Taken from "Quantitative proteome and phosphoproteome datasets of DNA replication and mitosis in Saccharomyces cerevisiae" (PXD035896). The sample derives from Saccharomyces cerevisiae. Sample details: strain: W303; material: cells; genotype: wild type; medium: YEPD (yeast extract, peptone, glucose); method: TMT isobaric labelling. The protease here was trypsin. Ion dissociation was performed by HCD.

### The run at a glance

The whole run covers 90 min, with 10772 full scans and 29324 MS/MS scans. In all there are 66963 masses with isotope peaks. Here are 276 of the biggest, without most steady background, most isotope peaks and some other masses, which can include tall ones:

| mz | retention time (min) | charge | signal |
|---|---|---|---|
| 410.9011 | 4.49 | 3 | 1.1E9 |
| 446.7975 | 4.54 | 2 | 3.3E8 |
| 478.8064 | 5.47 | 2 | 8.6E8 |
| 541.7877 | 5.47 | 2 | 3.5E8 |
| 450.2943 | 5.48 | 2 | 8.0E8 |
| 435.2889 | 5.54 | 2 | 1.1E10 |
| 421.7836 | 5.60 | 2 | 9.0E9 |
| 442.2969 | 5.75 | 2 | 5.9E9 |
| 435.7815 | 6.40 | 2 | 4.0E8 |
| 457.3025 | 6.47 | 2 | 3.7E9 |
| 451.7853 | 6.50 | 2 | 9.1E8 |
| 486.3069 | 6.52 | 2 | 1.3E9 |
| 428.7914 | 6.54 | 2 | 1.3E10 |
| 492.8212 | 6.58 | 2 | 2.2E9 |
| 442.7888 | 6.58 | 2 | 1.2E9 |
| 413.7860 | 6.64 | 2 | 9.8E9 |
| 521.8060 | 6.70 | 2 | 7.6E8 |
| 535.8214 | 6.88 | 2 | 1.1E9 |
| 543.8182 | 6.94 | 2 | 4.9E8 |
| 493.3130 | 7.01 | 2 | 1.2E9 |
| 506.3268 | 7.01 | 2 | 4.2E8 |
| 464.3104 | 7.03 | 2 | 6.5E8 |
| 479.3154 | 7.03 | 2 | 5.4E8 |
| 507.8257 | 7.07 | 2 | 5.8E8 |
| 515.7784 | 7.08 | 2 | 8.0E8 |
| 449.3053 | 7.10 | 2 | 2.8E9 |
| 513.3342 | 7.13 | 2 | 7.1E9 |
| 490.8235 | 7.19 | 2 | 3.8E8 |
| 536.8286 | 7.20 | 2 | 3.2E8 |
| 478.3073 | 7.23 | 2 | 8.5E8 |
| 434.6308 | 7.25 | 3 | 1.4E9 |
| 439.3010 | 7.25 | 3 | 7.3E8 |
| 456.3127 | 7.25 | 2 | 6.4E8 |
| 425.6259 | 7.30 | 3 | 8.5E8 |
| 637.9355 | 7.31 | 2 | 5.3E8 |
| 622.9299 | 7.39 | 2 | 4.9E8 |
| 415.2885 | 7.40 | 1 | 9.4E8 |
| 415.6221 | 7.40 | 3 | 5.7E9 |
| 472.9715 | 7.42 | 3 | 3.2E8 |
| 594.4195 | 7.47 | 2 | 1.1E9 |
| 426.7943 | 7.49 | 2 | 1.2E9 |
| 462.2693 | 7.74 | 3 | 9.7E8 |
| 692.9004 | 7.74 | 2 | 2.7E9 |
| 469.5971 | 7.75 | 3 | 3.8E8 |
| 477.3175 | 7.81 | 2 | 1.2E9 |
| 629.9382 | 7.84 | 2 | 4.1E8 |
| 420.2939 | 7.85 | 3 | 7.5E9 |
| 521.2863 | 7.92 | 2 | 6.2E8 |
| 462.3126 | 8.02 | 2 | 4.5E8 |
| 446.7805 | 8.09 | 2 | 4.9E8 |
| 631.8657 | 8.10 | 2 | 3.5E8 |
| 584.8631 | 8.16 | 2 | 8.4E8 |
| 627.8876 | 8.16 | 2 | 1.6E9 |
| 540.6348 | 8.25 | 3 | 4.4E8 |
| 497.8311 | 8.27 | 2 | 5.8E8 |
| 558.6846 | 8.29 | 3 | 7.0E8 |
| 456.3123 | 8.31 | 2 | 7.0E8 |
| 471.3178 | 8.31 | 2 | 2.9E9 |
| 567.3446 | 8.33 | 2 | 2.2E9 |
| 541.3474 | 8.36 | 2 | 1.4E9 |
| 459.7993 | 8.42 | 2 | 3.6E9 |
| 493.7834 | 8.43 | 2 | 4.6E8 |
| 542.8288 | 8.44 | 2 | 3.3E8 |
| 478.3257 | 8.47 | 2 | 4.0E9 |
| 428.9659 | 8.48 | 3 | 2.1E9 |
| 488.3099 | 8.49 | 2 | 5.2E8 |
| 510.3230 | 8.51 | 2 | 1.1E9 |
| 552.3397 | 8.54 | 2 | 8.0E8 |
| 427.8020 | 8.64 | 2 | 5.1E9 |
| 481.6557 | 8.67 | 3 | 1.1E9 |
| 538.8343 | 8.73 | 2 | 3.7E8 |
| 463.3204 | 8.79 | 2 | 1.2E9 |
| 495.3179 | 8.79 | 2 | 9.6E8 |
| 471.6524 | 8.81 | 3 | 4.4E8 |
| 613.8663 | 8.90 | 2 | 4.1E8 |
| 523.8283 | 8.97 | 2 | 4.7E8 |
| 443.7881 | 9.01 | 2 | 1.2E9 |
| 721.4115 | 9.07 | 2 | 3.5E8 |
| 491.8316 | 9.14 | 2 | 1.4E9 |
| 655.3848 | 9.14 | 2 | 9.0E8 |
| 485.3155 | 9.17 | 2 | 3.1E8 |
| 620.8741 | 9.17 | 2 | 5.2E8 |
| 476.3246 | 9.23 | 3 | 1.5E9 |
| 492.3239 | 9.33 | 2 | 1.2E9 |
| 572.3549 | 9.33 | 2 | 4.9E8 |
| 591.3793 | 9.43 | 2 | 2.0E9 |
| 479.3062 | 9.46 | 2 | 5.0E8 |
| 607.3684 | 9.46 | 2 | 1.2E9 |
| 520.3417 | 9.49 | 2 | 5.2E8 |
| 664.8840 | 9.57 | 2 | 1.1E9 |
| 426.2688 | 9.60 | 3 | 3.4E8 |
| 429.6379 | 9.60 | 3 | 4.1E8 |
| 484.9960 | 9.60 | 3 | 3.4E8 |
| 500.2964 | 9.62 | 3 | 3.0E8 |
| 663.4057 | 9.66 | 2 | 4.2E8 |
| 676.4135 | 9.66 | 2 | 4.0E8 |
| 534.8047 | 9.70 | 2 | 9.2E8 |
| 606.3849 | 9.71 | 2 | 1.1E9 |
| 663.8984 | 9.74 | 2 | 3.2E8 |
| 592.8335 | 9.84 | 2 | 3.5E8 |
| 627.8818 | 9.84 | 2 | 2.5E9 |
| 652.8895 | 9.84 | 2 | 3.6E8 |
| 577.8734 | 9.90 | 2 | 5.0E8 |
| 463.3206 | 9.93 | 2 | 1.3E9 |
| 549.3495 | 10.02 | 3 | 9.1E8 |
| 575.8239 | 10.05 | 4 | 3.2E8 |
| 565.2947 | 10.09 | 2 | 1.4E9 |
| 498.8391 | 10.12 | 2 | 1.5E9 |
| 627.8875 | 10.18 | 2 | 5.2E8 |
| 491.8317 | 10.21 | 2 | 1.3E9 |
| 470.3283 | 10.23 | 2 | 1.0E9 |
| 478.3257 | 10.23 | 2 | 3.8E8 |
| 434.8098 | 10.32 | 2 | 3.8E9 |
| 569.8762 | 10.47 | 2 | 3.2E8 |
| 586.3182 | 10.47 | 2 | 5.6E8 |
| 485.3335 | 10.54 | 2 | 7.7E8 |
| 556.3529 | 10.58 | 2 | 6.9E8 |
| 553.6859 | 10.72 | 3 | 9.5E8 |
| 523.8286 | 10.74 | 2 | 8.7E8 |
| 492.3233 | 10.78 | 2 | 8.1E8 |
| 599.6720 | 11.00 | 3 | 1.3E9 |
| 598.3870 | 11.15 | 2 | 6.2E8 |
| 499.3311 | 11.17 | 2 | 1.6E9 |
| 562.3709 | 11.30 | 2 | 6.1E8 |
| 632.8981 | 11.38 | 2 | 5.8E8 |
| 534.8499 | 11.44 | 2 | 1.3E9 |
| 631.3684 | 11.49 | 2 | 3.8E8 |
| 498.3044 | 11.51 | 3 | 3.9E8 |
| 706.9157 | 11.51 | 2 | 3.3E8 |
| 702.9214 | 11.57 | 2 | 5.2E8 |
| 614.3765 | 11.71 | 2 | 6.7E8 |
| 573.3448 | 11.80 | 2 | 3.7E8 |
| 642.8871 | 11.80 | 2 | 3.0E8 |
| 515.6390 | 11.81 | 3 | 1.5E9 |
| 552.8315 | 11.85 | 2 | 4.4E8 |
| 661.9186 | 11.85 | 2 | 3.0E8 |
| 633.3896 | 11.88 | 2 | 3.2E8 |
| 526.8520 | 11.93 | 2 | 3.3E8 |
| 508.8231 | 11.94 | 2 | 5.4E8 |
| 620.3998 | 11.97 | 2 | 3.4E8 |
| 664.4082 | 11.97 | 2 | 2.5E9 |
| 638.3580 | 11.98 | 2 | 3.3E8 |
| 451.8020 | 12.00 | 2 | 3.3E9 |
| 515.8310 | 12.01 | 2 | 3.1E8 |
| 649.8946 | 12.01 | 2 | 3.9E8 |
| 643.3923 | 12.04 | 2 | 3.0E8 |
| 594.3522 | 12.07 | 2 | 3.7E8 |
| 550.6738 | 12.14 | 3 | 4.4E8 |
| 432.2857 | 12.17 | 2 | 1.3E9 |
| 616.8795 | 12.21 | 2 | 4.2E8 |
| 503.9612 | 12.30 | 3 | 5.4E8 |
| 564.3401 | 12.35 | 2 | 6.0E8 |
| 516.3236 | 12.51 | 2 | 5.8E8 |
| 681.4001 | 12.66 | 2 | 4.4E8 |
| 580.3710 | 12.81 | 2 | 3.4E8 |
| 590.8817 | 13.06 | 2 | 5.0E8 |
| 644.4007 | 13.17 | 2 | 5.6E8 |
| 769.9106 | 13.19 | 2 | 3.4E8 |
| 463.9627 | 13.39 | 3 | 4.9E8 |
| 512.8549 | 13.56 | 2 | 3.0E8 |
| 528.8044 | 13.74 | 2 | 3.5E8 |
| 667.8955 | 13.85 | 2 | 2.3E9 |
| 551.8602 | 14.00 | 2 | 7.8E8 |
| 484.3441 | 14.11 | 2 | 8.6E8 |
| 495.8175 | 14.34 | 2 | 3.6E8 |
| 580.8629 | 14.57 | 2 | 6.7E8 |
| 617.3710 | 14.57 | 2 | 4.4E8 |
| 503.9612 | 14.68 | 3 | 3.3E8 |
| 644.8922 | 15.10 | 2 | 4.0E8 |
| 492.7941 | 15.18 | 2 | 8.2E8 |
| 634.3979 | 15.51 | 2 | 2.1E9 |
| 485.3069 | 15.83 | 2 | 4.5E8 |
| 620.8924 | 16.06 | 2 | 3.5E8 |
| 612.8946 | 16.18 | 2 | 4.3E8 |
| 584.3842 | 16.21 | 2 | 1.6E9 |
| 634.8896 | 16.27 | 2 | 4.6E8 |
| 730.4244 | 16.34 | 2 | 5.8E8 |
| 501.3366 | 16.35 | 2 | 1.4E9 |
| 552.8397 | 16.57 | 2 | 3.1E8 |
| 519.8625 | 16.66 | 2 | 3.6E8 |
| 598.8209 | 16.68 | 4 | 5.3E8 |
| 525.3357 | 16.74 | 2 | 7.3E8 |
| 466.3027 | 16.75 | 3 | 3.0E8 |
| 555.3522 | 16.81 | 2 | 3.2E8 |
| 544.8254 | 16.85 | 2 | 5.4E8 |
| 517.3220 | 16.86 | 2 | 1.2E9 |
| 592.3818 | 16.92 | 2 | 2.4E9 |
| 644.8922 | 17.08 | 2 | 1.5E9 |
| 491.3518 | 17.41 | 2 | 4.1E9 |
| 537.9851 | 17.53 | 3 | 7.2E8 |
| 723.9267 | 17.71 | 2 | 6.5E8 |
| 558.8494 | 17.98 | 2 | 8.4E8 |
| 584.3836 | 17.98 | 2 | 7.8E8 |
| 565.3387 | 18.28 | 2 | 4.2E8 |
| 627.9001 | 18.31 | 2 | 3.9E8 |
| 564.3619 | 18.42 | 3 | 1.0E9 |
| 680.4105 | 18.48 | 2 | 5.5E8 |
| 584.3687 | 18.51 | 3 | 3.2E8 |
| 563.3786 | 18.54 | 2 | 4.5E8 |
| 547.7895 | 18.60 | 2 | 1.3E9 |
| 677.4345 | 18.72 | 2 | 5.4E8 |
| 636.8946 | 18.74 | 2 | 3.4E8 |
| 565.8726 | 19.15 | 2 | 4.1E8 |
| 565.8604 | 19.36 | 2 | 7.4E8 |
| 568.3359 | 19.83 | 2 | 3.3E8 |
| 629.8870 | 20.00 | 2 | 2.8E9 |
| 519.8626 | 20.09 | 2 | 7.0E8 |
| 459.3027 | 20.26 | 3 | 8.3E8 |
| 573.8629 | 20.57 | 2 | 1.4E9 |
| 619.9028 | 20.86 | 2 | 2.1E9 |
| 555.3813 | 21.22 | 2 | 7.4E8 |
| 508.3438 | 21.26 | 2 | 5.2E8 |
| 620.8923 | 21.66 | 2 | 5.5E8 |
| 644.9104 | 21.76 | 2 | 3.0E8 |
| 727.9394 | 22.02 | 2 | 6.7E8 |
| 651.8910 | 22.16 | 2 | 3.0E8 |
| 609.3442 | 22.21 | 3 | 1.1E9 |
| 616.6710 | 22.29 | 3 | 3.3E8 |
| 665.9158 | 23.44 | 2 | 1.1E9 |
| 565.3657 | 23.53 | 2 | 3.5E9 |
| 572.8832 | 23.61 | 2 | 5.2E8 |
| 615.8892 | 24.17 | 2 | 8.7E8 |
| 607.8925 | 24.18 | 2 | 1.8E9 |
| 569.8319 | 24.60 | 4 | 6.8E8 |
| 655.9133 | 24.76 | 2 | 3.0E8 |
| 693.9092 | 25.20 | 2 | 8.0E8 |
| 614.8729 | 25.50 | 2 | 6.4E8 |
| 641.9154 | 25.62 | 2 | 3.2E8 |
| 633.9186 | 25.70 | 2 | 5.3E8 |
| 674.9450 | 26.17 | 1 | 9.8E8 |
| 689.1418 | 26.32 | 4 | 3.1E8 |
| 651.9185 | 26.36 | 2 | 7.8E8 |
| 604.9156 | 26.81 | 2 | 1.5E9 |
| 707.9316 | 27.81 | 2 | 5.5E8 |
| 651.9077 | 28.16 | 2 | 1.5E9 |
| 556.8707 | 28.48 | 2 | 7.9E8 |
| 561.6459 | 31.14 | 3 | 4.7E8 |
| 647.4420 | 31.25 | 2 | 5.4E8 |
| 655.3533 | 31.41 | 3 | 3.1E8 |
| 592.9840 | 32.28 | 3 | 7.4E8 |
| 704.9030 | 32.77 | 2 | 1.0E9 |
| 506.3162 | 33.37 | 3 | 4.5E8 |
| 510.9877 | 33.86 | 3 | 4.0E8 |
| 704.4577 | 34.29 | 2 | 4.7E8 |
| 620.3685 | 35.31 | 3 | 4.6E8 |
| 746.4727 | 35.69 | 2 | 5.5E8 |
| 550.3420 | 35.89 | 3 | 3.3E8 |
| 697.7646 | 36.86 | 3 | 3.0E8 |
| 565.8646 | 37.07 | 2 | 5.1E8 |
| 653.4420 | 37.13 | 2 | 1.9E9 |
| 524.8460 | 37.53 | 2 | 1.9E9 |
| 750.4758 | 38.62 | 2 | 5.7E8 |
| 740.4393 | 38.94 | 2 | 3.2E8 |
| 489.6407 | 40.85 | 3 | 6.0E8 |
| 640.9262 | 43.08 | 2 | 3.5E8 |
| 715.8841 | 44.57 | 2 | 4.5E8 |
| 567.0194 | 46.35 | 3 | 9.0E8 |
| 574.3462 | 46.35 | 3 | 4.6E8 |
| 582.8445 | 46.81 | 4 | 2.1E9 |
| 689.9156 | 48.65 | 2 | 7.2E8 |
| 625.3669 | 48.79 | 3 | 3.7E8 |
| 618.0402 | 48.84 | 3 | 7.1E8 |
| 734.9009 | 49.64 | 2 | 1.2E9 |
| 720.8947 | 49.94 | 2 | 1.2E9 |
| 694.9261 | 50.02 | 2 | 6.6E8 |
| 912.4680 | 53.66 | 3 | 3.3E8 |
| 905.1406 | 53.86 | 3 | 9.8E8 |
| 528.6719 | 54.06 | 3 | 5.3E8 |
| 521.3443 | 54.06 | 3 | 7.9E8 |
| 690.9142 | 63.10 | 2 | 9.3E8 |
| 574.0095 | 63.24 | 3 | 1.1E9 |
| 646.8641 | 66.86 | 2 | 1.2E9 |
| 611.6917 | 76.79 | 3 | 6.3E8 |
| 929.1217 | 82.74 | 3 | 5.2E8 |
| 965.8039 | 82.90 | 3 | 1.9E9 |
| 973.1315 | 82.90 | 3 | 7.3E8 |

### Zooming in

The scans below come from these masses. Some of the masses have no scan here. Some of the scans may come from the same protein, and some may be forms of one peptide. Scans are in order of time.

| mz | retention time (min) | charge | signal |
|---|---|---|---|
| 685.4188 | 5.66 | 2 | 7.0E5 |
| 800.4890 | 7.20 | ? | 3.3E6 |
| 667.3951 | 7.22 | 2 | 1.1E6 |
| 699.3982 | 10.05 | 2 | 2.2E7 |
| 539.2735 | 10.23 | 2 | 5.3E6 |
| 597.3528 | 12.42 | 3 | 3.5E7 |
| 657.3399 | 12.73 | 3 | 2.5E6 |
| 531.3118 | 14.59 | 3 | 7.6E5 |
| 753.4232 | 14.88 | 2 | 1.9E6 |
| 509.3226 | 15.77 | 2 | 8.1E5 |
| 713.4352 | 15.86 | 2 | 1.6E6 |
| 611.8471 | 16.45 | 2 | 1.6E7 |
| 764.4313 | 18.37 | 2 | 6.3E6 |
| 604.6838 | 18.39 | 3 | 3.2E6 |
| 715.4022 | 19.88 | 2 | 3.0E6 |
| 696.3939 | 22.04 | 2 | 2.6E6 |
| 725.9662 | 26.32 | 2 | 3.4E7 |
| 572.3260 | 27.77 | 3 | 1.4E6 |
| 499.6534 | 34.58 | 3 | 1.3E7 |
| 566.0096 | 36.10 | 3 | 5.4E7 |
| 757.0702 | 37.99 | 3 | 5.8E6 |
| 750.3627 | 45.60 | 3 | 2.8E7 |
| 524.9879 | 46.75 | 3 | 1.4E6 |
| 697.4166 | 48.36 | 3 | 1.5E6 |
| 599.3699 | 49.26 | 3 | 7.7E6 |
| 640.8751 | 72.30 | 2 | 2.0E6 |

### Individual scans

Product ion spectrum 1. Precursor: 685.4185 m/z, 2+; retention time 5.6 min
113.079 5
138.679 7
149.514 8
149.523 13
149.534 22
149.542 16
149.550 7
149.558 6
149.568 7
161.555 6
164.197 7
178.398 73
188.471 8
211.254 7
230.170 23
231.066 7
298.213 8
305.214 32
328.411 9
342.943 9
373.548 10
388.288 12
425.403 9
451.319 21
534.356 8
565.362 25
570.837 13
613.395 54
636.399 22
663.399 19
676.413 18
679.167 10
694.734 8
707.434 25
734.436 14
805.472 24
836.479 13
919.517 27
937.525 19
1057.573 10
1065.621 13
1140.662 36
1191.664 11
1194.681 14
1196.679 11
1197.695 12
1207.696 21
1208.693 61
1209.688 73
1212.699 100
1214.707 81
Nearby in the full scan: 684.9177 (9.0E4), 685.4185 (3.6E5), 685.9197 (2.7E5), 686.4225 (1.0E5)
Interpretation: [+304.2071]-SLSAAANK[+304.2071] - 60%
Source protein: Serine/threonine-protein kinase CLA4 (CLA4, P48562), if the peptide is right
Annotated peaks:
* 305.214 = whole tag
* 451.319 = y1
* 565.362 = y2
* 636.399 = y3
* 663.399 = b4
* 676.413 = parent-H2O++
* 707.434 = y4
* 734.436 = b5
* 805.472 = b6
* 919.517 = b7

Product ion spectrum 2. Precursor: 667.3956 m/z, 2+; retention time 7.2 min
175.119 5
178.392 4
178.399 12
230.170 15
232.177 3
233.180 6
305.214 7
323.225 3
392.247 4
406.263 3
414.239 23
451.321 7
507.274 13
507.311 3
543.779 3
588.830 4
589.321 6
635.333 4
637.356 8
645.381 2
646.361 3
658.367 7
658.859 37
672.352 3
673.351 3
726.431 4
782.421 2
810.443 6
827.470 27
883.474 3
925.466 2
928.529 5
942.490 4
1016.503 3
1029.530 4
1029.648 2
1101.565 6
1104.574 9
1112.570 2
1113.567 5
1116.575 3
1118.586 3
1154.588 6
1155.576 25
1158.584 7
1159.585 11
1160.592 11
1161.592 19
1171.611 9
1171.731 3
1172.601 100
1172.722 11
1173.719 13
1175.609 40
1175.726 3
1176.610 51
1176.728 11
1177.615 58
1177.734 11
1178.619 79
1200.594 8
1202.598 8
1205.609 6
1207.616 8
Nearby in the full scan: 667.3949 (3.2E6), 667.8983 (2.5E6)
Interpretation: [+304.2071]-TTTSSTK[+304.2071] - 90%
Source protein: Pheromone-regulated membrane protein 3 (PRM3, Q08931)
Annotated peaks:
* 305.214 = whole tag
* 406.263 = b1
* 414.239 = y5++
* 451.321 = y1
* 507.311 = b2
* 726.431 = y4
* 782.421 = b5
* 810.443 = y5-NH3
* 827.470 = y5
* 883.474 = b6
* 928.529 = y6

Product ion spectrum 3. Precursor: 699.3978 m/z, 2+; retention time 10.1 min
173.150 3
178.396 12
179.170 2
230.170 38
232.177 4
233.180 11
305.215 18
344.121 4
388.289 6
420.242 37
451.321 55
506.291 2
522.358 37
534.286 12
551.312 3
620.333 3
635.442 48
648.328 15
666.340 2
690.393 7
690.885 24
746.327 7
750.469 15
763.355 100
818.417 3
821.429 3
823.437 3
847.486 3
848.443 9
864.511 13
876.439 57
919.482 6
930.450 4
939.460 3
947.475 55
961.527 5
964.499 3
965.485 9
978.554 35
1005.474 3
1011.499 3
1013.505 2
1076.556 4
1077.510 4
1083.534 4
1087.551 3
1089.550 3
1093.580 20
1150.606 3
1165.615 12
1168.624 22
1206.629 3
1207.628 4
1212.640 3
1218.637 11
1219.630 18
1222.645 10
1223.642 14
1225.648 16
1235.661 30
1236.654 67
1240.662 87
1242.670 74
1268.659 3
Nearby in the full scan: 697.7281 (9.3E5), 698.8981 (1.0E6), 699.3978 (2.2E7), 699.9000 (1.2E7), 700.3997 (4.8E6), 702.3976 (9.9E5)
Interpretation: [+304.2071]-DNNDLAK[+304.2071] - 99%
Source protein: Uncharacterized protein YIL002W-A (YIL002W-A, Q3E7Z5)
Annotated peaks:
* 305.215 = whole tag
* 344.121 = internal NND
* 420.242 = b1
* 451.321 = y1
* 506.291 = a2
* 522.358 = y2
* 534.286 = b2
* 620.333 = a3
* 635.442 = y3
* 648.328 = b3
* 690.393 = parent-H2O++
* 690.885 = parent-NH3++
* 746.327 = b4-NH3
* 750.469 = y4
* 763.355 = b4
* 847.486 = y5-NH3
* 848.443 = a5
* 864.511 = y5
* 876.439 = b5
* 919.482 = a6
* 930.450 = b6-NH3
* 947.475 = b6
* 961.527 = y6-NH3
* 978.554 = y6

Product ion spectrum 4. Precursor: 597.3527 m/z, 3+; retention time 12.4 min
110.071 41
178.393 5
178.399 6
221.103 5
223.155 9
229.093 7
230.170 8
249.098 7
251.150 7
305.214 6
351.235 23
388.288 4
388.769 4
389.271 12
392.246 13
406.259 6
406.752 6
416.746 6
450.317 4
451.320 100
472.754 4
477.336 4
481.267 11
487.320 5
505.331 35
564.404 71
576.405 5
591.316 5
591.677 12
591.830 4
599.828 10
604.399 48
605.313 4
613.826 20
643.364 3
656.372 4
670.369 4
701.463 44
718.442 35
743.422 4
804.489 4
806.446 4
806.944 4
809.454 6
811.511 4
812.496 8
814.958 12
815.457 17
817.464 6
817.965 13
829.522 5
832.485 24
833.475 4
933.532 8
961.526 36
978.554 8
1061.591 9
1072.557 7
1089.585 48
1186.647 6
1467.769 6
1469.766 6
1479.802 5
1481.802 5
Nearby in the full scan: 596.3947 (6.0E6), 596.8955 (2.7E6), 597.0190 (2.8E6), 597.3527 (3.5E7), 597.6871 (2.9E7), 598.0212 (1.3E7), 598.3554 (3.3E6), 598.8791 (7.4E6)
Interpretation: [+304.2071]-SLVNNEQHIK[+304.2071] - 99%
Source protein: Pheromone-regulated membrane protein 3 (PRM3, Q08931)
Annotated peaks:
* 110.071 = immonium H
* 223.155 = internal HI-CO
* 229.093 = internal NN
* 251.150 = internal HI
* 305.214 = whole tag
* 351.235 = y3++
* 392.246 = b1
* 406.752 = y4-NH3++
* 451.320 = y1
* 477.336 = a2
* 487.320 = b2-H2O
* 505.331 = b2
* 564.404 = y2
* 576.405 = a3
* 591.677 = parent-NH3+++
* 604.399 = b3
* 605.313 = b8-NH3++
* 613.826 = b8++
* 643.364 = y8++
* 670.369 = b9++
* 701.463 = y3
* 718.442 = b4
* 804.489 = a5
* 811.511 = y4-H2O
* 812.496 = y4-NH3
* 815.457 = b5-NH3
* 829.522 = y4
* 832.485 = b5
* 933.532 = a6
* 961.526 = b6
* 1061.591 = a7
* 1072.557 = b7-NH3
* 1089.585 = b7
* 1186.647 = y7

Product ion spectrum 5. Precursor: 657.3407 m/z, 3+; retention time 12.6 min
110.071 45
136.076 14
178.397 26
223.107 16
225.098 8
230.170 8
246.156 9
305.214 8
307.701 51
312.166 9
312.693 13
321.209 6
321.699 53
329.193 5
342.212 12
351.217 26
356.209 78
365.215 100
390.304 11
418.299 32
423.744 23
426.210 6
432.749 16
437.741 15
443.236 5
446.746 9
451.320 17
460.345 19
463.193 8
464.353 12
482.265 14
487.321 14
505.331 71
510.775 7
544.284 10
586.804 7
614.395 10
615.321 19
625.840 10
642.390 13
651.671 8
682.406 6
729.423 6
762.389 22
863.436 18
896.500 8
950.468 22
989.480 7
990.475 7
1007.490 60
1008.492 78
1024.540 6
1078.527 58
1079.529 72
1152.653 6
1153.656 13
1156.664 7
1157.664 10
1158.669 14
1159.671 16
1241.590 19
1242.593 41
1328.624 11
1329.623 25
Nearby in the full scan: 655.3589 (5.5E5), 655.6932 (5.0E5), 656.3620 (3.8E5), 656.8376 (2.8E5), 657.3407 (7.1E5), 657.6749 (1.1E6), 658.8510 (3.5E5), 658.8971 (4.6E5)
Interpretation: [+304.2071]-LSHSYAGSTFATNGPR - 99%
Source protein: Enhancer of mRNA-decapping protein 1 (EDC1, P53080)
Annotated peaks:
* 110.071 = immonium H
* 136.076 = immonium Y
* 225.098 = internal SH
* 305.214 = whole tag
* 312.166 = y3-NH3
* 312.693 = b3-H2O++
* 321.699 = b3++
* 329.193 = y3
* 356.209 = b4-H2O++
* 365.215 = b4++
* 390.304 = a1
* 418.299 = b1
* 426.210 = y4-NH3
* 437.741 = b5-H2O++
* 443.236 = y4
* 446.746 = b5++
* 482.265 = b6++
* 487.321 = b2-H2O
* 505.331 = b2
* 510.775 = b7++
* 544.284 = y5
* 614.395 = a3
* 615.321 = y6
* 642.390 = b3
* 651.671 = parent-NH3+++
* 729.423 = b4
* 762.389 = y7
* 863.436 = y8
* 950.468 = y9
* 989.480 = y10-H2O
* 990.475 = y10-H2O 13C
* 1007.490 = y10
* 1078.527 = y11
* 1079.529 = y11 13C
* 1241.590 = y12
* 1328.624 = y13

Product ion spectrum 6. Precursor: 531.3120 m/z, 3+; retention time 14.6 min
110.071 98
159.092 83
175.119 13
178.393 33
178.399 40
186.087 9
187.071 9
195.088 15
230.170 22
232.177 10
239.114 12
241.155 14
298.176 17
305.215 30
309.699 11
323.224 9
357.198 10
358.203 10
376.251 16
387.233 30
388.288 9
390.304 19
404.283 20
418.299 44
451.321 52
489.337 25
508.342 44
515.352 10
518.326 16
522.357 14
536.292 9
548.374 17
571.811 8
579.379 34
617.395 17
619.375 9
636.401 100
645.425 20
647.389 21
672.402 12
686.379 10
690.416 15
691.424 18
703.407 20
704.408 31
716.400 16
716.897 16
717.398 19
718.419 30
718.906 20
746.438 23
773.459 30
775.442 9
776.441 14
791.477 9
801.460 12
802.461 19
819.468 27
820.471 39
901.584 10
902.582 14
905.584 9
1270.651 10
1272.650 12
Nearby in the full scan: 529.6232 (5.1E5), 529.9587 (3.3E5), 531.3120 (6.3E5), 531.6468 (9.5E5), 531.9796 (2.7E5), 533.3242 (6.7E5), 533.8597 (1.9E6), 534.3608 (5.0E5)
Interpretation: [+304.2071]-INWTHGGAK[+304.2071] - 99%
Source protein: Deoxyhypusine hydroxylase (LIA1, P47120)
Annotated peaks:
* 110.071 = immonium H
* 159.092 = immonium W
* 186.087 = internal GGA
* 195.088 = internal HG
* 239.114 = internal TH
* 305.215 = whole tag
* 387.233 = y5++
* 390.304 = a1
* 418.299 = b1
* 451.321 = y1
* 522.357 = y2
* 579.379 = y3
* 619.375 = y4-NH3
* 636.401 = y4
* 718.419 = b3
* 773.459 = y5
* 791.477 = a4
* 801.460 = b4-H2O
* 819.468 = b4

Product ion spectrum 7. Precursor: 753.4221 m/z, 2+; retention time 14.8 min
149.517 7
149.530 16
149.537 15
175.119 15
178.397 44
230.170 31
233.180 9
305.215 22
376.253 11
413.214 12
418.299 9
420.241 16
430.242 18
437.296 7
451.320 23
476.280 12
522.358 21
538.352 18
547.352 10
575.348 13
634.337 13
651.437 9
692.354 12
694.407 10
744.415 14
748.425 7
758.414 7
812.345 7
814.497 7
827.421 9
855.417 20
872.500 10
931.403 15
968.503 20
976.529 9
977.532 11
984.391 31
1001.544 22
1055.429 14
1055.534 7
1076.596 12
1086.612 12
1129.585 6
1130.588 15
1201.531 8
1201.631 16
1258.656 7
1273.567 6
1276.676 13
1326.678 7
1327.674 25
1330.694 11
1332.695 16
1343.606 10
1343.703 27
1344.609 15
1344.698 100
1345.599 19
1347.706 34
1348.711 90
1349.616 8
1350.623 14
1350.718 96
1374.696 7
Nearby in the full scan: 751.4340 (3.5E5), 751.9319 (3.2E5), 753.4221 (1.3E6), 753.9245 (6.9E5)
Interpretation: [+304.2071]-DGTNYLSK[+304.2071] - 90%
Source protein: High-affinity hexose transporter HXT6 (HXT6, P39003) (or a close relative)
Annotated peaks:
* 305.215 = whole tag
* 420.241 = b1
* 451.320 = y1
* 538.352 = y2
* 651.437 = y3
* 692.354 = b4
* 744.415 = parent-H2O++
* 814.497 = y4
* 827.421 = a5
* 855.417 = b5
* 968.503 = b6
* 1055.534 = b7
* 1086.612 = y7
Another precursor seems to contribute: [+304.2071]-AEELTQVPSAR (2+), giving y1 175.119, y4 430.242, b3 634.337, y7 758.414, b6 976.529, y10 1129.585

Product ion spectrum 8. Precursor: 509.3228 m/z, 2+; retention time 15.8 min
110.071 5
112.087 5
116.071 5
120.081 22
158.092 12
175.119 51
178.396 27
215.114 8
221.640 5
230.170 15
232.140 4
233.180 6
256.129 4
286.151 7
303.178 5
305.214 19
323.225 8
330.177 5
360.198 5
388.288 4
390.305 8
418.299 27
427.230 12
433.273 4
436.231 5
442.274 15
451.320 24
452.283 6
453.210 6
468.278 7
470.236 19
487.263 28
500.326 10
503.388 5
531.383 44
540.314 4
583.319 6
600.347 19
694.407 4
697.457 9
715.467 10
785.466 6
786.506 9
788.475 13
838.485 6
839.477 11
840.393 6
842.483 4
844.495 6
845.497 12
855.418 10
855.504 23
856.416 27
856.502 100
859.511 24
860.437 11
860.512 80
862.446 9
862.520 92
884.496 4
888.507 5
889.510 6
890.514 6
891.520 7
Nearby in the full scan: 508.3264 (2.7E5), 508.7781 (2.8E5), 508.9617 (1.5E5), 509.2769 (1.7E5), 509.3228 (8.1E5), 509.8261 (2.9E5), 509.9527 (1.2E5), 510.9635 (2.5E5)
Interpretation: [+304.2071]-LLPSAGR - 65%
Source protein: Enhancer of mRNA-decapping protein 1 (EDC1, P53080), if the peptide is right
Annotated peaks:
* 112.087 = immonium R-NH3
* 158.092 = y1-NH3
* 175.119 = y1
* 215.114 = y2-NH3
* 232.140 = y2
* 256.129 = internal PSA
* 286.151 = y3-NH3
* 303.178 = y3
* 305.214 = whole tag
* 390.305 = a1
* 418.299 = b1
* 470.236 = y5-NH3
* 487.263 = y5
* 503.388 = a2
* 531.383 = b2
* 583.319 = y6-NH3
* 600.347 = y6
* 697.457 = b4-H2O
* 715.467 = b4
* 786.506 = b5

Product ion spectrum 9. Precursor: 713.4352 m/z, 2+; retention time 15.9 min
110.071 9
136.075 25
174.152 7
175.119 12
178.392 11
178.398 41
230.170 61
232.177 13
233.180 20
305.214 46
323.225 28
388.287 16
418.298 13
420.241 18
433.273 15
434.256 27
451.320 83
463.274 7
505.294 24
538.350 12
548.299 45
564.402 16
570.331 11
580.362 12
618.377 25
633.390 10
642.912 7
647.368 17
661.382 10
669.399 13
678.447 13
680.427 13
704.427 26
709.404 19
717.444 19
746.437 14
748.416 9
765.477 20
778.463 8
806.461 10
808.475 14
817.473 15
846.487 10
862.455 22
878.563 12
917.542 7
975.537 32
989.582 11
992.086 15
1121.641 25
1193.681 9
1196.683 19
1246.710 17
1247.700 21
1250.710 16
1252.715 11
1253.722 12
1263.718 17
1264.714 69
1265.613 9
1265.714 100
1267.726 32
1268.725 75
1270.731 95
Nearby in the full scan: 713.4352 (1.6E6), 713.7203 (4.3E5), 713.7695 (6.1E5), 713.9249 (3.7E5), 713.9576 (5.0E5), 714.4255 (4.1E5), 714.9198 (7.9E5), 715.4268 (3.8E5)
Interpretation: [+304.2071]-QDISNLK[+304.2071] - 99%
Source protein: V-type proton ATPase subunit H (VMA13, P41807)
Annotated peaks:
* 305.214 = whole tag
* 433.273 = b1
* 451.320 = y1
* 548.299 = b2
* 564.402 = y2
* 633.390 = a3
* 661.382 = b3
* 678.447 = y3
* 704.427 = parent-H2O++
* 748.416 = b4
* 765.477 = y4
* 862.455 = b5
* 878.563 = y5
* 975.537 = b6

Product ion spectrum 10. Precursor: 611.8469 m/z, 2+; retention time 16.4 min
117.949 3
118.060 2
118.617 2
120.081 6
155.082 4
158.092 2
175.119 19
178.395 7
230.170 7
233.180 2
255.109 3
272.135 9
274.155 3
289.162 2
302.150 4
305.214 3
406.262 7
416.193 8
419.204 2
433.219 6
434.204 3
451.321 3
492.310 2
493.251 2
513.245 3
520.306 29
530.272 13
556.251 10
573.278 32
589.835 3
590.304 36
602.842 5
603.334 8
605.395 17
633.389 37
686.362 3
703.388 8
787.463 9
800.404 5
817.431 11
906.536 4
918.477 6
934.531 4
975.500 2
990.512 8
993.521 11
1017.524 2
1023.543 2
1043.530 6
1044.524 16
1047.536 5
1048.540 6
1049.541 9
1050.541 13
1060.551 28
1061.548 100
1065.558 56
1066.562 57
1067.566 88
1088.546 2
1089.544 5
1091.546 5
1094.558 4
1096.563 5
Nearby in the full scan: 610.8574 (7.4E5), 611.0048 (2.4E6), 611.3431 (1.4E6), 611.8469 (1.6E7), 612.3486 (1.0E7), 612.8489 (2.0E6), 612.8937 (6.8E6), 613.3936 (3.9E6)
Interpretation: [+304.2071]-TNIPGFNR - 99%
Source protein: RNA-binding protein SGN1 (SGN1, P40561)
Annotated peaks:
* 120.081 = immonium F
* 158.092 = y1-NH3
* 175.119 = y1
* 272.135 = y2-NH3
* 289.162 = y2
* 302.150 = internal PGF
* 305.214 = whole tag
* 406.262 = b1
* 416.193 = internal PGFN
* 419.204 = y3-NH3
* 492.310 = a2
* 493.251 = y4
* 520.306 = b2
* 573.278 = y5-NH3
* 590.304 = y5
* 602.842 = parent-H2O++
* 603.334 = parent-NH3++
* 605.395 = a3
* 633.389 = b3
* 686.362 = y6-NH3
* 703.388 = y6
* 787.463 = b5
* 800.404 = y7-NH3
* 817.431 = y7
* 906.536 = a6
* 934.531 = b6

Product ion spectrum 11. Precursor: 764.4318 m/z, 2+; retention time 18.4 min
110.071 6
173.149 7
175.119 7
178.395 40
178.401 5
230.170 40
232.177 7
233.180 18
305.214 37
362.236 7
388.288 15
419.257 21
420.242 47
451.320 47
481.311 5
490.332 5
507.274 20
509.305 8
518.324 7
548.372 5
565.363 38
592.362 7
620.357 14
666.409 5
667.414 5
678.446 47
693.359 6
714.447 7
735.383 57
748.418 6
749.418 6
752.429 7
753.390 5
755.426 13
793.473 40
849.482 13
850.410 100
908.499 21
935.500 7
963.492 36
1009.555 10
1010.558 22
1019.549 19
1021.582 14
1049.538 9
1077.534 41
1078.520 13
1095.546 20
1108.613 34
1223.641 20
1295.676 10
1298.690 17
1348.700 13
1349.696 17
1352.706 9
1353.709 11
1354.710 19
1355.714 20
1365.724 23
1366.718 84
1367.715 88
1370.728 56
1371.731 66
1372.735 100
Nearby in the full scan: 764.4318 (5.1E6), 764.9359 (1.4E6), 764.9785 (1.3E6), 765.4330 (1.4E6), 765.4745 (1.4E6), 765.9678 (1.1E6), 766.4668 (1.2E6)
Interpretation: [+304.2071]-DSLDDLNK[+304.2071] - 99%
Source protein: Deoxyhypusine hydroxylase (LIA1, P47120)
Annotated peaks:
* 305.214 = whole tag
* 420.242 = b1
* 451.320 = y1
* 507.274 = b2
* 565.363 = y2
* 592.362 = a3
* 620.357 = b3
* 678.446 = y3
* 735.383 = b4
* 755.426 = parent-H2O++
* 793.473 = y4
* 850.410 = b5
* 908.499 = y5
* 935.500 = a6
* 963.492 = b6
* 1021.582 = y6
* 1049.538 = a7
* 1077.534 = b7
* 1108.613 = y7

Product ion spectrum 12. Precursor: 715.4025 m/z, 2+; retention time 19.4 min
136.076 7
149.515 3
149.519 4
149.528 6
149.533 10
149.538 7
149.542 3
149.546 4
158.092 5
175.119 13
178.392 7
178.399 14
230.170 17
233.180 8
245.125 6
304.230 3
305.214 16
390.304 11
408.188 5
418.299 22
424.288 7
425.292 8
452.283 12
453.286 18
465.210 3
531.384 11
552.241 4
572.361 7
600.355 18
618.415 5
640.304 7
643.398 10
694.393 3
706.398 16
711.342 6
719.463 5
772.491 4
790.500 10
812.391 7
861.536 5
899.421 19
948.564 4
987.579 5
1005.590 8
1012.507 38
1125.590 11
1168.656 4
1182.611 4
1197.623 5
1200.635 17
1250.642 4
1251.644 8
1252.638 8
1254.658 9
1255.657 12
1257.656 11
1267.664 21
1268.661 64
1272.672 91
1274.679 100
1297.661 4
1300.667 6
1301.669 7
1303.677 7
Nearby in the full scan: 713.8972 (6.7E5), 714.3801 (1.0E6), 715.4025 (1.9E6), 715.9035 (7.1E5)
Interpretation: [+304.2071]-LLSTAASGYSR - 99%
Source protein: Large ribosomal subunit protein bL33m (MRPL39, P36533)
Annotated peaks:
* 136.076 = immonium Y
* 158.092 = y1-NH3
* 175.119 = y1
* 245.125 = y2-NH3
* 305.214 = whole tag
* 390.304 = a1
* 408.188 = y3-NH3
* 418.299 = b1
* 465.210 = y4-NH3
* 531.384 = b2
* 552.241 = y5-NH3
* 618.415 = b3
* 640.304 = y6
* 706.398 = parent-H2O++
* 711.342 = y7
* 719.463 = b4
* 772.491 = b5-H2O
* 790.500 = b5
* 812.391 = y8
* 861.536 = b6
* 899.421 = y9
* 948.564 = b7
* 987.579 = b8-H2O
* 1005.590 = b8
* 1012.507 = y10
* 1168.656 = b9

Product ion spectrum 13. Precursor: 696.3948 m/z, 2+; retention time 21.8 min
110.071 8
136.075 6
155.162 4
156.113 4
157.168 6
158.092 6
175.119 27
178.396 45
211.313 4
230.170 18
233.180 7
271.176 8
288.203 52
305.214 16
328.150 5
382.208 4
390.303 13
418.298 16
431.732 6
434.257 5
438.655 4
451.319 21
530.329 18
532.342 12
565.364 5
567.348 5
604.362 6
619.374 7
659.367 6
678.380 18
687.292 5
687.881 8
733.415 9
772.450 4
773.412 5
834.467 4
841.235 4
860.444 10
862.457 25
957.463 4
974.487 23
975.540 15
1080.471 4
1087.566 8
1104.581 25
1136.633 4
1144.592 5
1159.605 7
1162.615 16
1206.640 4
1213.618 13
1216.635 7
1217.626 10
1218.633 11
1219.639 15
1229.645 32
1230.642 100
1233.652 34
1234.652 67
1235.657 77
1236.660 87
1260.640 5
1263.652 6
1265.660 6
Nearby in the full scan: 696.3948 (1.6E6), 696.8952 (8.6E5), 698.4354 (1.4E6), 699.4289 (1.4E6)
Interpretation: [+304.2071]-INSNELELR - 99%
Source protein: Transcriptional regulatory protein LGE1 (LGE1, Q02796)
Annotated peaks:
* 158.092 = y1-NH3
* 175.119 = y1
* 271.176 = y2-NH3
* 288.203 = y2
* 305.214 = whole tag
* 390.303 = a1
* 418.298 = b1
* 530.329 = y4
* 532.342 = b2
* 619.374 = b3
* 659.367 = y5
* 687.881 = parent-NH3++
* 733.415 = b4
* 773.412 = y6
* 834.467 = a5
* 860.444 = y7
* 862.457 = b5
* 957.463 = y8-NH3
* 974.487 = y8
* 975.540 = b6
* 1087.566 = b7-NH3
* 1104.581 = b7

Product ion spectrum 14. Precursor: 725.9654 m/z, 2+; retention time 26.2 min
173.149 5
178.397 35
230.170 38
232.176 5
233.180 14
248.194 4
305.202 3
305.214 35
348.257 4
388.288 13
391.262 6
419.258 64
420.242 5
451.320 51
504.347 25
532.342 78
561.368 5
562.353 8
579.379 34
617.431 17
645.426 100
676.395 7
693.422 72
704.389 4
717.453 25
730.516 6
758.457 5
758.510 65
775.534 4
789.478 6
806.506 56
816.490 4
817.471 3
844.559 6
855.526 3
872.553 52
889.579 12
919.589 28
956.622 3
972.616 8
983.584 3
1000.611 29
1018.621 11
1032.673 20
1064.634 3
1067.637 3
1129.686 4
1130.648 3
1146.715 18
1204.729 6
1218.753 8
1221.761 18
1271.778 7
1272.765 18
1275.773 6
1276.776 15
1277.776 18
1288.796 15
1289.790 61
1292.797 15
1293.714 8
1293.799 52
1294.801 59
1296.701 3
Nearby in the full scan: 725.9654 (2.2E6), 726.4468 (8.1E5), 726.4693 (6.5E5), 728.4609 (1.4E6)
Interpretation: [+304.2071]-NLLLNQK[+304.2071] - 99%
Source protein: Enhancer of mRNA-decapping protein 1 (EDC1, P53080)
Annotated peaks:
* 305.214 = whole tag
* 391.262 = a1
* 419.258 = b1
* 451.320 = y1
* 504.347 = a2
* 532.342 = b2
* 561.368 = y2-H2O
* 562.353 = y2-NH3
* 579.379 = y2
* 617.431 = a3
* 645.426 = b3
* 676.395 = y3-NH3
* 693.422 = y3
* 717.453 = parent-NH3++
* 730.516 = a4
* 758.510 = b4
* 789.478 = y4-NH3
* 806.506 = y4
* 844.559 = a5
* 855.526 = b5-NH3
* 872.553 = b5
* 919.589 = y5
* 972.616 = a6
* 983.584 = b6-NH3
* 1000.611 = b6
* 1032.673 = y6

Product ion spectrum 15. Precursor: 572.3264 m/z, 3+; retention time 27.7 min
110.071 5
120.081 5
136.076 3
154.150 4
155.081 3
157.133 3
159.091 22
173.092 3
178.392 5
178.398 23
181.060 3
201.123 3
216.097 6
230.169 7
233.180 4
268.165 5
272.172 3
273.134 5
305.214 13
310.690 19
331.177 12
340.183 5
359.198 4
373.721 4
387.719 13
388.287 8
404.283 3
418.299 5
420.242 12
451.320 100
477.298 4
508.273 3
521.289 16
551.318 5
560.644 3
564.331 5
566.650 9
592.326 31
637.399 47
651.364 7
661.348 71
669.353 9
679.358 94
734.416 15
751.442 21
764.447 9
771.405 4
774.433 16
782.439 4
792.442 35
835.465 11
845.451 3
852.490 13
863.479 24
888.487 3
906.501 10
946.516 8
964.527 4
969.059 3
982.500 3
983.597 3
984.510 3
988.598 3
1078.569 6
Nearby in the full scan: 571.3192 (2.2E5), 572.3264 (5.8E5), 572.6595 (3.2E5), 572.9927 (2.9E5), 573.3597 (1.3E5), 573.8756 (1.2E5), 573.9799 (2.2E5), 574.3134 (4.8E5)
Interpretation: [+304.2071]-DTASLATNWK[+304.2071] - 99%
Source protein: Zinc finger protein MSN4 (MSN4, P33749)
Annotated peaks:
* 155.081 = internal TA-H2O
* 159.091 = immonium W
* 173.092 = internal TA
* 201.123 = internal SL
* 216.097 = internal TN
* 305.214 = whole tag
* 310.690 = y2-NH3++
* 420.242 = b1
* 451.320 = y1
* 521.289 = b2
* 564.331 = a3
* 566.650 = parent-NH3+++
* 592.326 = b3
* 637.399 = y2
* 651.364 = a4
* 661.348 = b4-H2O
* 679.358 = b4
* 734.416 = y3-NH3
* 751.442 = y3
* 764.447 = a5
* 774.433 = b5-H2O
* 792.442 = b5
* 835.465 = y4-NH3
* 852.490 = y4
* 863.479 = b6
* 906.501 = y5-NH3
* 946.516 = b7-H2O
* 964.527 = b7
* 1078.569 = b8

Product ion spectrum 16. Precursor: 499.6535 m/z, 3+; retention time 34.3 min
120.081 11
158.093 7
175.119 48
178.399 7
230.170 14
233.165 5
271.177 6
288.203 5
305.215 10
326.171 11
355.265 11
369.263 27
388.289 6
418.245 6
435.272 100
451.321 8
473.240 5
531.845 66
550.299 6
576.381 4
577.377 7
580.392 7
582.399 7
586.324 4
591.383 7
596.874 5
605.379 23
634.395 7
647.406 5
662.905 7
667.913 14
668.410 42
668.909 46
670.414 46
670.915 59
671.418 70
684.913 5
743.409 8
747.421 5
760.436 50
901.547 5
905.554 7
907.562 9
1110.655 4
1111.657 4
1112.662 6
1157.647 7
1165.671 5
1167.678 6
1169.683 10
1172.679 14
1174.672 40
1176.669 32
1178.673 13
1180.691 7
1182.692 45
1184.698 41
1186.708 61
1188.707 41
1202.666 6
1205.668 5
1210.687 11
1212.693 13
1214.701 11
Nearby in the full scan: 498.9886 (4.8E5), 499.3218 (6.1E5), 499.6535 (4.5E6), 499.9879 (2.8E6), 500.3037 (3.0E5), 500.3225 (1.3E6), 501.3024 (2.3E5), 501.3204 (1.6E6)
Interpretation: [+304.2071]-K[+304.2071]PLDFLR - 99%
Source protein: Large ribosomal subunit protein bL33m (MRPL39, P36533)
Annotated peaks:
* 120.081 = immonium F
* 158.093 = y1-NH3
* 175.119 = y1
* 271.177 = y2-NH3
* 288.203 = y2
* 305.215 = whole tag
* 326.171 = internal PLD
* 369.263 = b1++
* 418.245 = y3-NH3
* 435.272 = y3
* 473.240 = internal PLDF
* 531.845 = b4++
* 550.299 = y4
* 586.324 = internal PLDFL
* 605.379 = b5++
* 743.409 = y6-NH3
* 760.436 = y6

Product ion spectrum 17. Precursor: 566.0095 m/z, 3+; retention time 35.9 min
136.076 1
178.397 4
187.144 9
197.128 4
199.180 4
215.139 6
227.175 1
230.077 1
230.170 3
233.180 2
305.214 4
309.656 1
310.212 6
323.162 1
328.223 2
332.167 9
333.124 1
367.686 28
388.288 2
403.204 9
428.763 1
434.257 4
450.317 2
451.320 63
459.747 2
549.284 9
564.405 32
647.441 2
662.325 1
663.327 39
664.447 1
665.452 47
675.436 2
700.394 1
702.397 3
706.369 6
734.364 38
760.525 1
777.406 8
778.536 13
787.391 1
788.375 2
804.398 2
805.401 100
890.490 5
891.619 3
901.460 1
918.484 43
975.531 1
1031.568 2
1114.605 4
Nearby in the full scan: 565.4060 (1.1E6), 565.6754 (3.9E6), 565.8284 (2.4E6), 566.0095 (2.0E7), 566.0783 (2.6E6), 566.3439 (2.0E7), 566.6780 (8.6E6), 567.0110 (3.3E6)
Interpretation: [+304.2071]-EDNAALITLK[+304.2071] - 99%
Source protein: Pheromone-regulated membrane protein 3 (PRM3, Q08931)
Annotated peaks:
* 187.144 = internal IT-CO
* 197.128 = internal IT-H2O
* 199.180 = internal LI-CO
* 215.139 = internal IT
* 227.175 = internal LI
* 230.077 = internal DN
* 305.214 = whole tag
* 310.212 = internal LIT-H2O
* 328.223 = internal LIT
* 434.257 = b1
* 451.320 = y1
* 549.284 = b2
* 564.405 = y2
* 647.441 = y3-H2O
* 663.327 = b3
* 665.452 = y3
* 706.369 = a4
* 734.364 = b4
* 760.525 = y4-H2O
* 777.406 = a5
* 778.536 = y4
* 787.391 = b5-H2O
* 788.375 = b5-NH3
* 805.401 = b5
* 890.490 = a6
* 891.619 = y5
* 901.460 = b6-NH3
* 918.484 = b6
* 1031.568 = b7
* 1114.605 = b8-H2O

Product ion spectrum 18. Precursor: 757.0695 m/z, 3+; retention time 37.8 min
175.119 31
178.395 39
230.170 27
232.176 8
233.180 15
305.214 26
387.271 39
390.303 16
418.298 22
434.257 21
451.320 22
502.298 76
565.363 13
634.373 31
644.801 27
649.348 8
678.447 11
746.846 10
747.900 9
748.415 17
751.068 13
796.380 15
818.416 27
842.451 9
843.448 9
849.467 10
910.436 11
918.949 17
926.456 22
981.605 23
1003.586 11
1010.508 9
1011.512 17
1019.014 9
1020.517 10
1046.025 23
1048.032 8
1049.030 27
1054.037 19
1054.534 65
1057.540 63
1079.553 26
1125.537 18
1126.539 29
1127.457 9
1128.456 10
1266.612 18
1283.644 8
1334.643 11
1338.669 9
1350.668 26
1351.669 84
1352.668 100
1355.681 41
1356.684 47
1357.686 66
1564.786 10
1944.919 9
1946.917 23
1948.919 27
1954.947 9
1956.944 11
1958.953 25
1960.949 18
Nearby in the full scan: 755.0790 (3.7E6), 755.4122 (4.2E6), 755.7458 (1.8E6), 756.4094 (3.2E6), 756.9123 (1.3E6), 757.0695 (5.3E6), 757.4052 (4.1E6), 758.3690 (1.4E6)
Interpretation: no confident match

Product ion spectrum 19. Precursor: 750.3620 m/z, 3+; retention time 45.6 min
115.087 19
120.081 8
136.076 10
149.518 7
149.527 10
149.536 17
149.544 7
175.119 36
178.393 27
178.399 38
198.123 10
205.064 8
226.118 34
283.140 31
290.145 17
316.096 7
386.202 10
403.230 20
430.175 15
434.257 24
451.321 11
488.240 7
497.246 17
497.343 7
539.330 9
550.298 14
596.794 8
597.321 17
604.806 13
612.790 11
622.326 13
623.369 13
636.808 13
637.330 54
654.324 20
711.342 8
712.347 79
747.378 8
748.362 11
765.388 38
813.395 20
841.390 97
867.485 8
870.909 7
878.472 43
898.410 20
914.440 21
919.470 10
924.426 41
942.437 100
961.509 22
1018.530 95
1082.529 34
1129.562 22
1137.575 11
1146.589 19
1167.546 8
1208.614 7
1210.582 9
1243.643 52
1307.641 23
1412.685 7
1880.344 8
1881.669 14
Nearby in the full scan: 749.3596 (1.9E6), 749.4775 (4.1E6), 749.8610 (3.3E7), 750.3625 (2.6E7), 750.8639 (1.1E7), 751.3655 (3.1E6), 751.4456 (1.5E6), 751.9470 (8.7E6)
Interpretation: [+304.2071]-EYDETPQGM[+15.9949]LQSFLDR - 99%
Source protein: Probable dipeptidyl peptidase 3 (YOL057W, Q08225)
Annotated peaks:
* 120.081 = immonium F
* 136.076 = immonium Y
* 175.119 = y1
* 198.123 = internal PQ-CO
* 205.064 = internal GM[+15.9949]
* 226.118 = internal PQ
* 283.140 = internal PQG
* 290.145 = y2
* 386.202 = y3-NH3
* 403.230 = y3
* 430.175 = internal PQGM[+15.9949]
* 434.257 = b1
* 550.298 = y4
* 596.794 = y10-H2O++
* 597.321 = b2
* 622.326 = y11-CH4SO++
* 637.330 = y5
* 654.324 = y11++
* 712.347 = b3
* 747.378 = y6-H2O
* 748.362 = y6-NH3
* 765.388 = y6
* 813.395 = a4
* 841.390 = b4
* 878.472 = y7
* 914.440 = a5
* 924.426 = b5-H2O
* 942.437 = b5
* 961.509 = y8-CH4SO
* 1018.530 = y9-CH4SO
* 1082.529 = y9
* 1146.589 = y10-CH4SO
* 1167.546 = b7
* 1210.582 = y10
* 1243.643 = y11-CH4SO
* 1307.641 = y11

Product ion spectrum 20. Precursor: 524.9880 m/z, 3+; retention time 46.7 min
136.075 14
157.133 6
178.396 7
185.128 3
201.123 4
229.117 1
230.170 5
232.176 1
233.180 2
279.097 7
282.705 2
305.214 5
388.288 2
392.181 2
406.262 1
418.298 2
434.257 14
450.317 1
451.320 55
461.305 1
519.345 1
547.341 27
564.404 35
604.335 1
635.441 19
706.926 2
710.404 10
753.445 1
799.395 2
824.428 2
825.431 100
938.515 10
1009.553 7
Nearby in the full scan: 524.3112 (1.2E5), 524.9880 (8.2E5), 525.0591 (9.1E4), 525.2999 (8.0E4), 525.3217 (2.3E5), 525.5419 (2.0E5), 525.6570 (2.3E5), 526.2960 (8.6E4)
Interpretation: [+304.2071]-ELYDIALK[+304.2071] - 99%
Source protein: Pentafunctional AROM polypeptide (ARO1, P08566)
Annotated peaks:
* 136.075 = immonium Y
* 157.133 = internal IA-CO
* 185.128 = internal IA
* 201.123 = internal DI-CO
* 229.117 = internal DI
* 279.097 = internal YD
* 282.705 = y2++
* 305.214 = whole tag
* 392.181 = internal LYD
* 406.262 = a1
* 434.257 = b1
* 451.320 = y1
* 519.345 = a2
* 547.341 = b2
* 564.404 = y2
* 635.441 = y3
* 710.404 = b3
* 825.431 = b4
* 938.515 = b5
* 1009.553 = b6

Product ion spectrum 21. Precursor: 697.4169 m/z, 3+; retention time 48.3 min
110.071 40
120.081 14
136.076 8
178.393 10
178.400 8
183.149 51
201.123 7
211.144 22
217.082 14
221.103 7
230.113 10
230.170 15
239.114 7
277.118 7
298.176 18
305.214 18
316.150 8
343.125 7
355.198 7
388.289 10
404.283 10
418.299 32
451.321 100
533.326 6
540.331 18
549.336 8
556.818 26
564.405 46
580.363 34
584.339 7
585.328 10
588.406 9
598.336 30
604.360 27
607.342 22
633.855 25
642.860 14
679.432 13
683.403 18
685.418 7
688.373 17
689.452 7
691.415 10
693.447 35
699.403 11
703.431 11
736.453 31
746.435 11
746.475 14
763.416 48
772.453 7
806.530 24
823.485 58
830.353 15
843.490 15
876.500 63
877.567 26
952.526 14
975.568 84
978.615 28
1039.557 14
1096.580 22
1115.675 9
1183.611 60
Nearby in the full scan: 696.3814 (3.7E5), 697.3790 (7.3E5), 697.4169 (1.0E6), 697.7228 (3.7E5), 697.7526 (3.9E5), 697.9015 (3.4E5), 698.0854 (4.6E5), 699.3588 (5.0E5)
Interpretation: [+304.2071]-VETELVHTALLEK[+304.2071] - 99%
Source protein: Autophagy-related protein 20 (ATG20, Q07528)
Annotated peaks:
* 110.071 = immonium H
* 221.103 = internal HT-H2O
* 239.114 = internal HT
* 305.214 = whole tag
* 404.283 = b1
* 451.321 = y1
* 533.326 = b2
* 549.336 = y7-H2O++
* 556.818 = b7++
* 580.363 = y2
* 598.336 = b8-H2O++
* 607.342 = b8++
* 633.855 = b9-H2O++
* 642.860 = b9++
* 691.415 = parent-H2O+++
* 693.447 = y3
* 699.403 = b10++
* 763.416 = b4
* 806.530 = y4
* 876.500 = b5
* 877.567 = y5
* 975.568 = b6
* 978.615 = y6
* 1115.675 = y7

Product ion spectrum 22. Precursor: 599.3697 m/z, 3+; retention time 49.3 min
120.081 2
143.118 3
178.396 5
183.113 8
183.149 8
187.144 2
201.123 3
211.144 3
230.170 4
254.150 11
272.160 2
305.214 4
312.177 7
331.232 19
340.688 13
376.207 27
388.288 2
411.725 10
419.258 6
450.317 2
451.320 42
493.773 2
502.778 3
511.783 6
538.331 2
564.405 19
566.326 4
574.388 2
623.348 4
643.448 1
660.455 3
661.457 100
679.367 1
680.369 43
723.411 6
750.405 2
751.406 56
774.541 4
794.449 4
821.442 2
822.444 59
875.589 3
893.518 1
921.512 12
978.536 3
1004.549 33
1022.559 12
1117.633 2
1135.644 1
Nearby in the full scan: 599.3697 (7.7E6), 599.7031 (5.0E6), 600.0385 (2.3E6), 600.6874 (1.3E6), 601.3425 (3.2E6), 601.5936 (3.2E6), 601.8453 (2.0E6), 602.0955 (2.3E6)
Interpretation: [+304.2071]-NFGGAAVTIPLK[+304.2071] - 99%
Source protein: Pentafunctional AROM polypeptide (ARO1, P08566)
Annotated peaks:
* 120.081 = immonium F
* 183.113 = internal VT-H2O
* 183.149 = internal IP-CO
* 201.123 = internal VT
* 211.144 = internal IP
* 254.150 = internal AVT-H2O
* 272.160 = internal AVT
* 305.214 = whole tag
* 331.232 = y3++
* 419.258 = b1
* 451.320 = y1
* 538.331 = a2
* 564.405 = y2
* 566.326 = b2
* 623.348 = b3
* 643.448 = y3-H2O
* 661.457 = y3
* 680.369 = b4
* 723.411 = a5
* 751.406 = b5
* 774.541 = y4
* 794.449 = a6
* 822.444 = b6
* 875.589 = y5
* 893.518 = a7
* 921.512 = b7
* 1004.549 = b8-H2O
* 1022.559 = b8
* 1117.633 = b9-H2O
* 1135.644 = b9

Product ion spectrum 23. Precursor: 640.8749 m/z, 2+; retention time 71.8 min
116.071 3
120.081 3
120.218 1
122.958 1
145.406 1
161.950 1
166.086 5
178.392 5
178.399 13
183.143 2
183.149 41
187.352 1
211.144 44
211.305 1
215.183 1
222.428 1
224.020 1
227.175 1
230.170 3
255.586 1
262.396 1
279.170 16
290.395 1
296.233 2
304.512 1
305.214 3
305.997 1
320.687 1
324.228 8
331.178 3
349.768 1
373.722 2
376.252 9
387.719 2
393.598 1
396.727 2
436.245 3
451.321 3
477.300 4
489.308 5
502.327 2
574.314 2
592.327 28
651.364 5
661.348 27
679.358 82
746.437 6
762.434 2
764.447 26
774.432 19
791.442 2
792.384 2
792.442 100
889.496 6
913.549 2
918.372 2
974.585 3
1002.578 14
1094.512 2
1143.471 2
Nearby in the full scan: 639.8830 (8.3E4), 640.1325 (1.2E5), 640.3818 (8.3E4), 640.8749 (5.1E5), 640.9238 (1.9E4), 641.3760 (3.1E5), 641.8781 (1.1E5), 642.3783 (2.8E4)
Interpretation: [+304.2071]-ATDSIPIIF - 99%
Source protein: Pentafunctional AROM polypeptide (ARO1, P08566)
Annotated peaks:
* 120.081 = immonium F
* 166.086 = y1
* 183.149 = internal IP-CO
* 211.144 = internal IP
* 227.175 = internal II
* 279.170 = y2
* 305.214 = whole tag
* 324.228 = internal IPI
* 376.252 = b1
* 477.300 = b2
* 489.308 = y4
* 574.314 = b3-H2O
* 592.327 = b3
* 651.364 = a4
* 661.348 = b4-H2O
* 679.358 = b4
* 764.447 = a5
* 774.432 = b5-H2O
* 792.442 = b5
* 889.496 = b6
* 974.585 = a7
* 1002.578 = b7

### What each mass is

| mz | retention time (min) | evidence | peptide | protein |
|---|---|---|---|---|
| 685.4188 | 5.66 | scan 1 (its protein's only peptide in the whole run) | [+304.2071]-SLSAAANK[+304.2071] (uncertain) | CLA4, if the peptide is right (rests on one peptide) |
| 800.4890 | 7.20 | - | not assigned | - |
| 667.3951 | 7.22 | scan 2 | [+304.2071]-TTTSSTK[+304.2071] | PRM3 |
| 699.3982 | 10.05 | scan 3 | [+304.2071]-DNNDLAK[+304.2071] | YIL002W-A |
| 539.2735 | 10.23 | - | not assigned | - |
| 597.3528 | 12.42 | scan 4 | [+304.2071]-SLVNNEQHIK[+304.2071] | PRM3 |
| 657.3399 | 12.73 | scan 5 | [+304.2071]-LSHSYAGSTFATNGPR | EDC1 |
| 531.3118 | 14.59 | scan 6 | [+304.2071]-INWTHGGAK[+304.2071] | LIA1 |
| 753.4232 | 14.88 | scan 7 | [+304.2071]-DGTNYLSK[+304.2071] | HXT6 (or a close relative) |
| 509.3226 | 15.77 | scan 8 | [+304.2071]-LLPSAGR (uncertain) | EDC1, if the peptide is right |
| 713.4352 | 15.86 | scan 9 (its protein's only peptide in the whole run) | [+304.2071]-QDISNLK[+304.2071] | VMA13 (rests on one peptide) |
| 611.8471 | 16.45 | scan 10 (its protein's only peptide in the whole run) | [+304.2071]-TNIPGFNR | SGN1 (rests on one peptide) |
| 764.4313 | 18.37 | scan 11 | [+304.2071]-DSLDDLNK[+304.2071] | LIA1 |
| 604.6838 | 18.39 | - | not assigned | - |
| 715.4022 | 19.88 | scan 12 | [+304.2071]-LLSTAASGYSR | MRPL39 |
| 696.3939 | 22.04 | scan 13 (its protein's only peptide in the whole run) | [+304.2071]-INSNELELR | LGE1 (rests on one peptide) |
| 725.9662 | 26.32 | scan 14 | [+304.2071]-NLLLNQK[+304.2071] | EDC1 |
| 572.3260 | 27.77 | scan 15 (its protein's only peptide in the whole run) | [+304.2071]-DTASLATNWK[+304.2071] | MSN4 (rests on one peptide) |
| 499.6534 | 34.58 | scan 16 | [+304.2071]-K[+304.2071]PLDFLR | MRPL39 |
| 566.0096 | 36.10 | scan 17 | [+304.2071]-EDNAALITLK[+304.2071] | PRM3 |
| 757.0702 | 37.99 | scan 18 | not assigned | - |
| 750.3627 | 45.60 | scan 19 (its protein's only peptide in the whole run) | [+304.2071]-EYDETPQGM[+15.9949]LQSFLDR | YOL057W (rests on one peptide) |
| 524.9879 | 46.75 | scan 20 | [+304.2071]-ELYDIALK[+304.2071] | ARO1 |
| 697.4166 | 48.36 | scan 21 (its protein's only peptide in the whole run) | [+304.2071]-VETELVHTALLEK[+304.2071] | ATG20 (rests on one peptide) |
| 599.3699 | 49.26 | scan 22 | [+304.2071]-NFGGAAVTIPLK[+304.2071] | ARO1 |
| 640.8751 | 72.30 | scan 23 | [+304.2071]-ATDSIPIIF | ARO1 |

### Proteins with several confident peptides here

- Scans 2, 4 and 17: 3 peptides of Pheromone-regulated membrane protein 3 (PRM3, Q08931). These scans cover residues 6-15, 54-63 and 76-82 of its 133 residues.
- Scans 5 and 14: 2 peptides of Enhancer of mRNA-decapping protein 1 (EDC1, P53080). These scans cover residues 122-128 and 149-164 of its 175 residues. Scan 8 may belong here too.
- Scans 6 and 11: 2 peptides of Deoxyhypusine hydroxylase (LIA1, P47120). These scans cover residues 125-132 and 153-161 of its 325 residues.
- Scans 12 and 16: 2 peptides of Large ribosomal subunit protein bL33m (MRPL39, P36533). These scans cover residues 13-23 and 61-67 of its 70 residues.
- Scans 20, 22 and 23: 3 peptides of Pentafunctional AROM polypeptide (ARO1, P08566). These scans cover residues 1128-1136, 1157-1164 and 1359-1370 of its 1588 residues.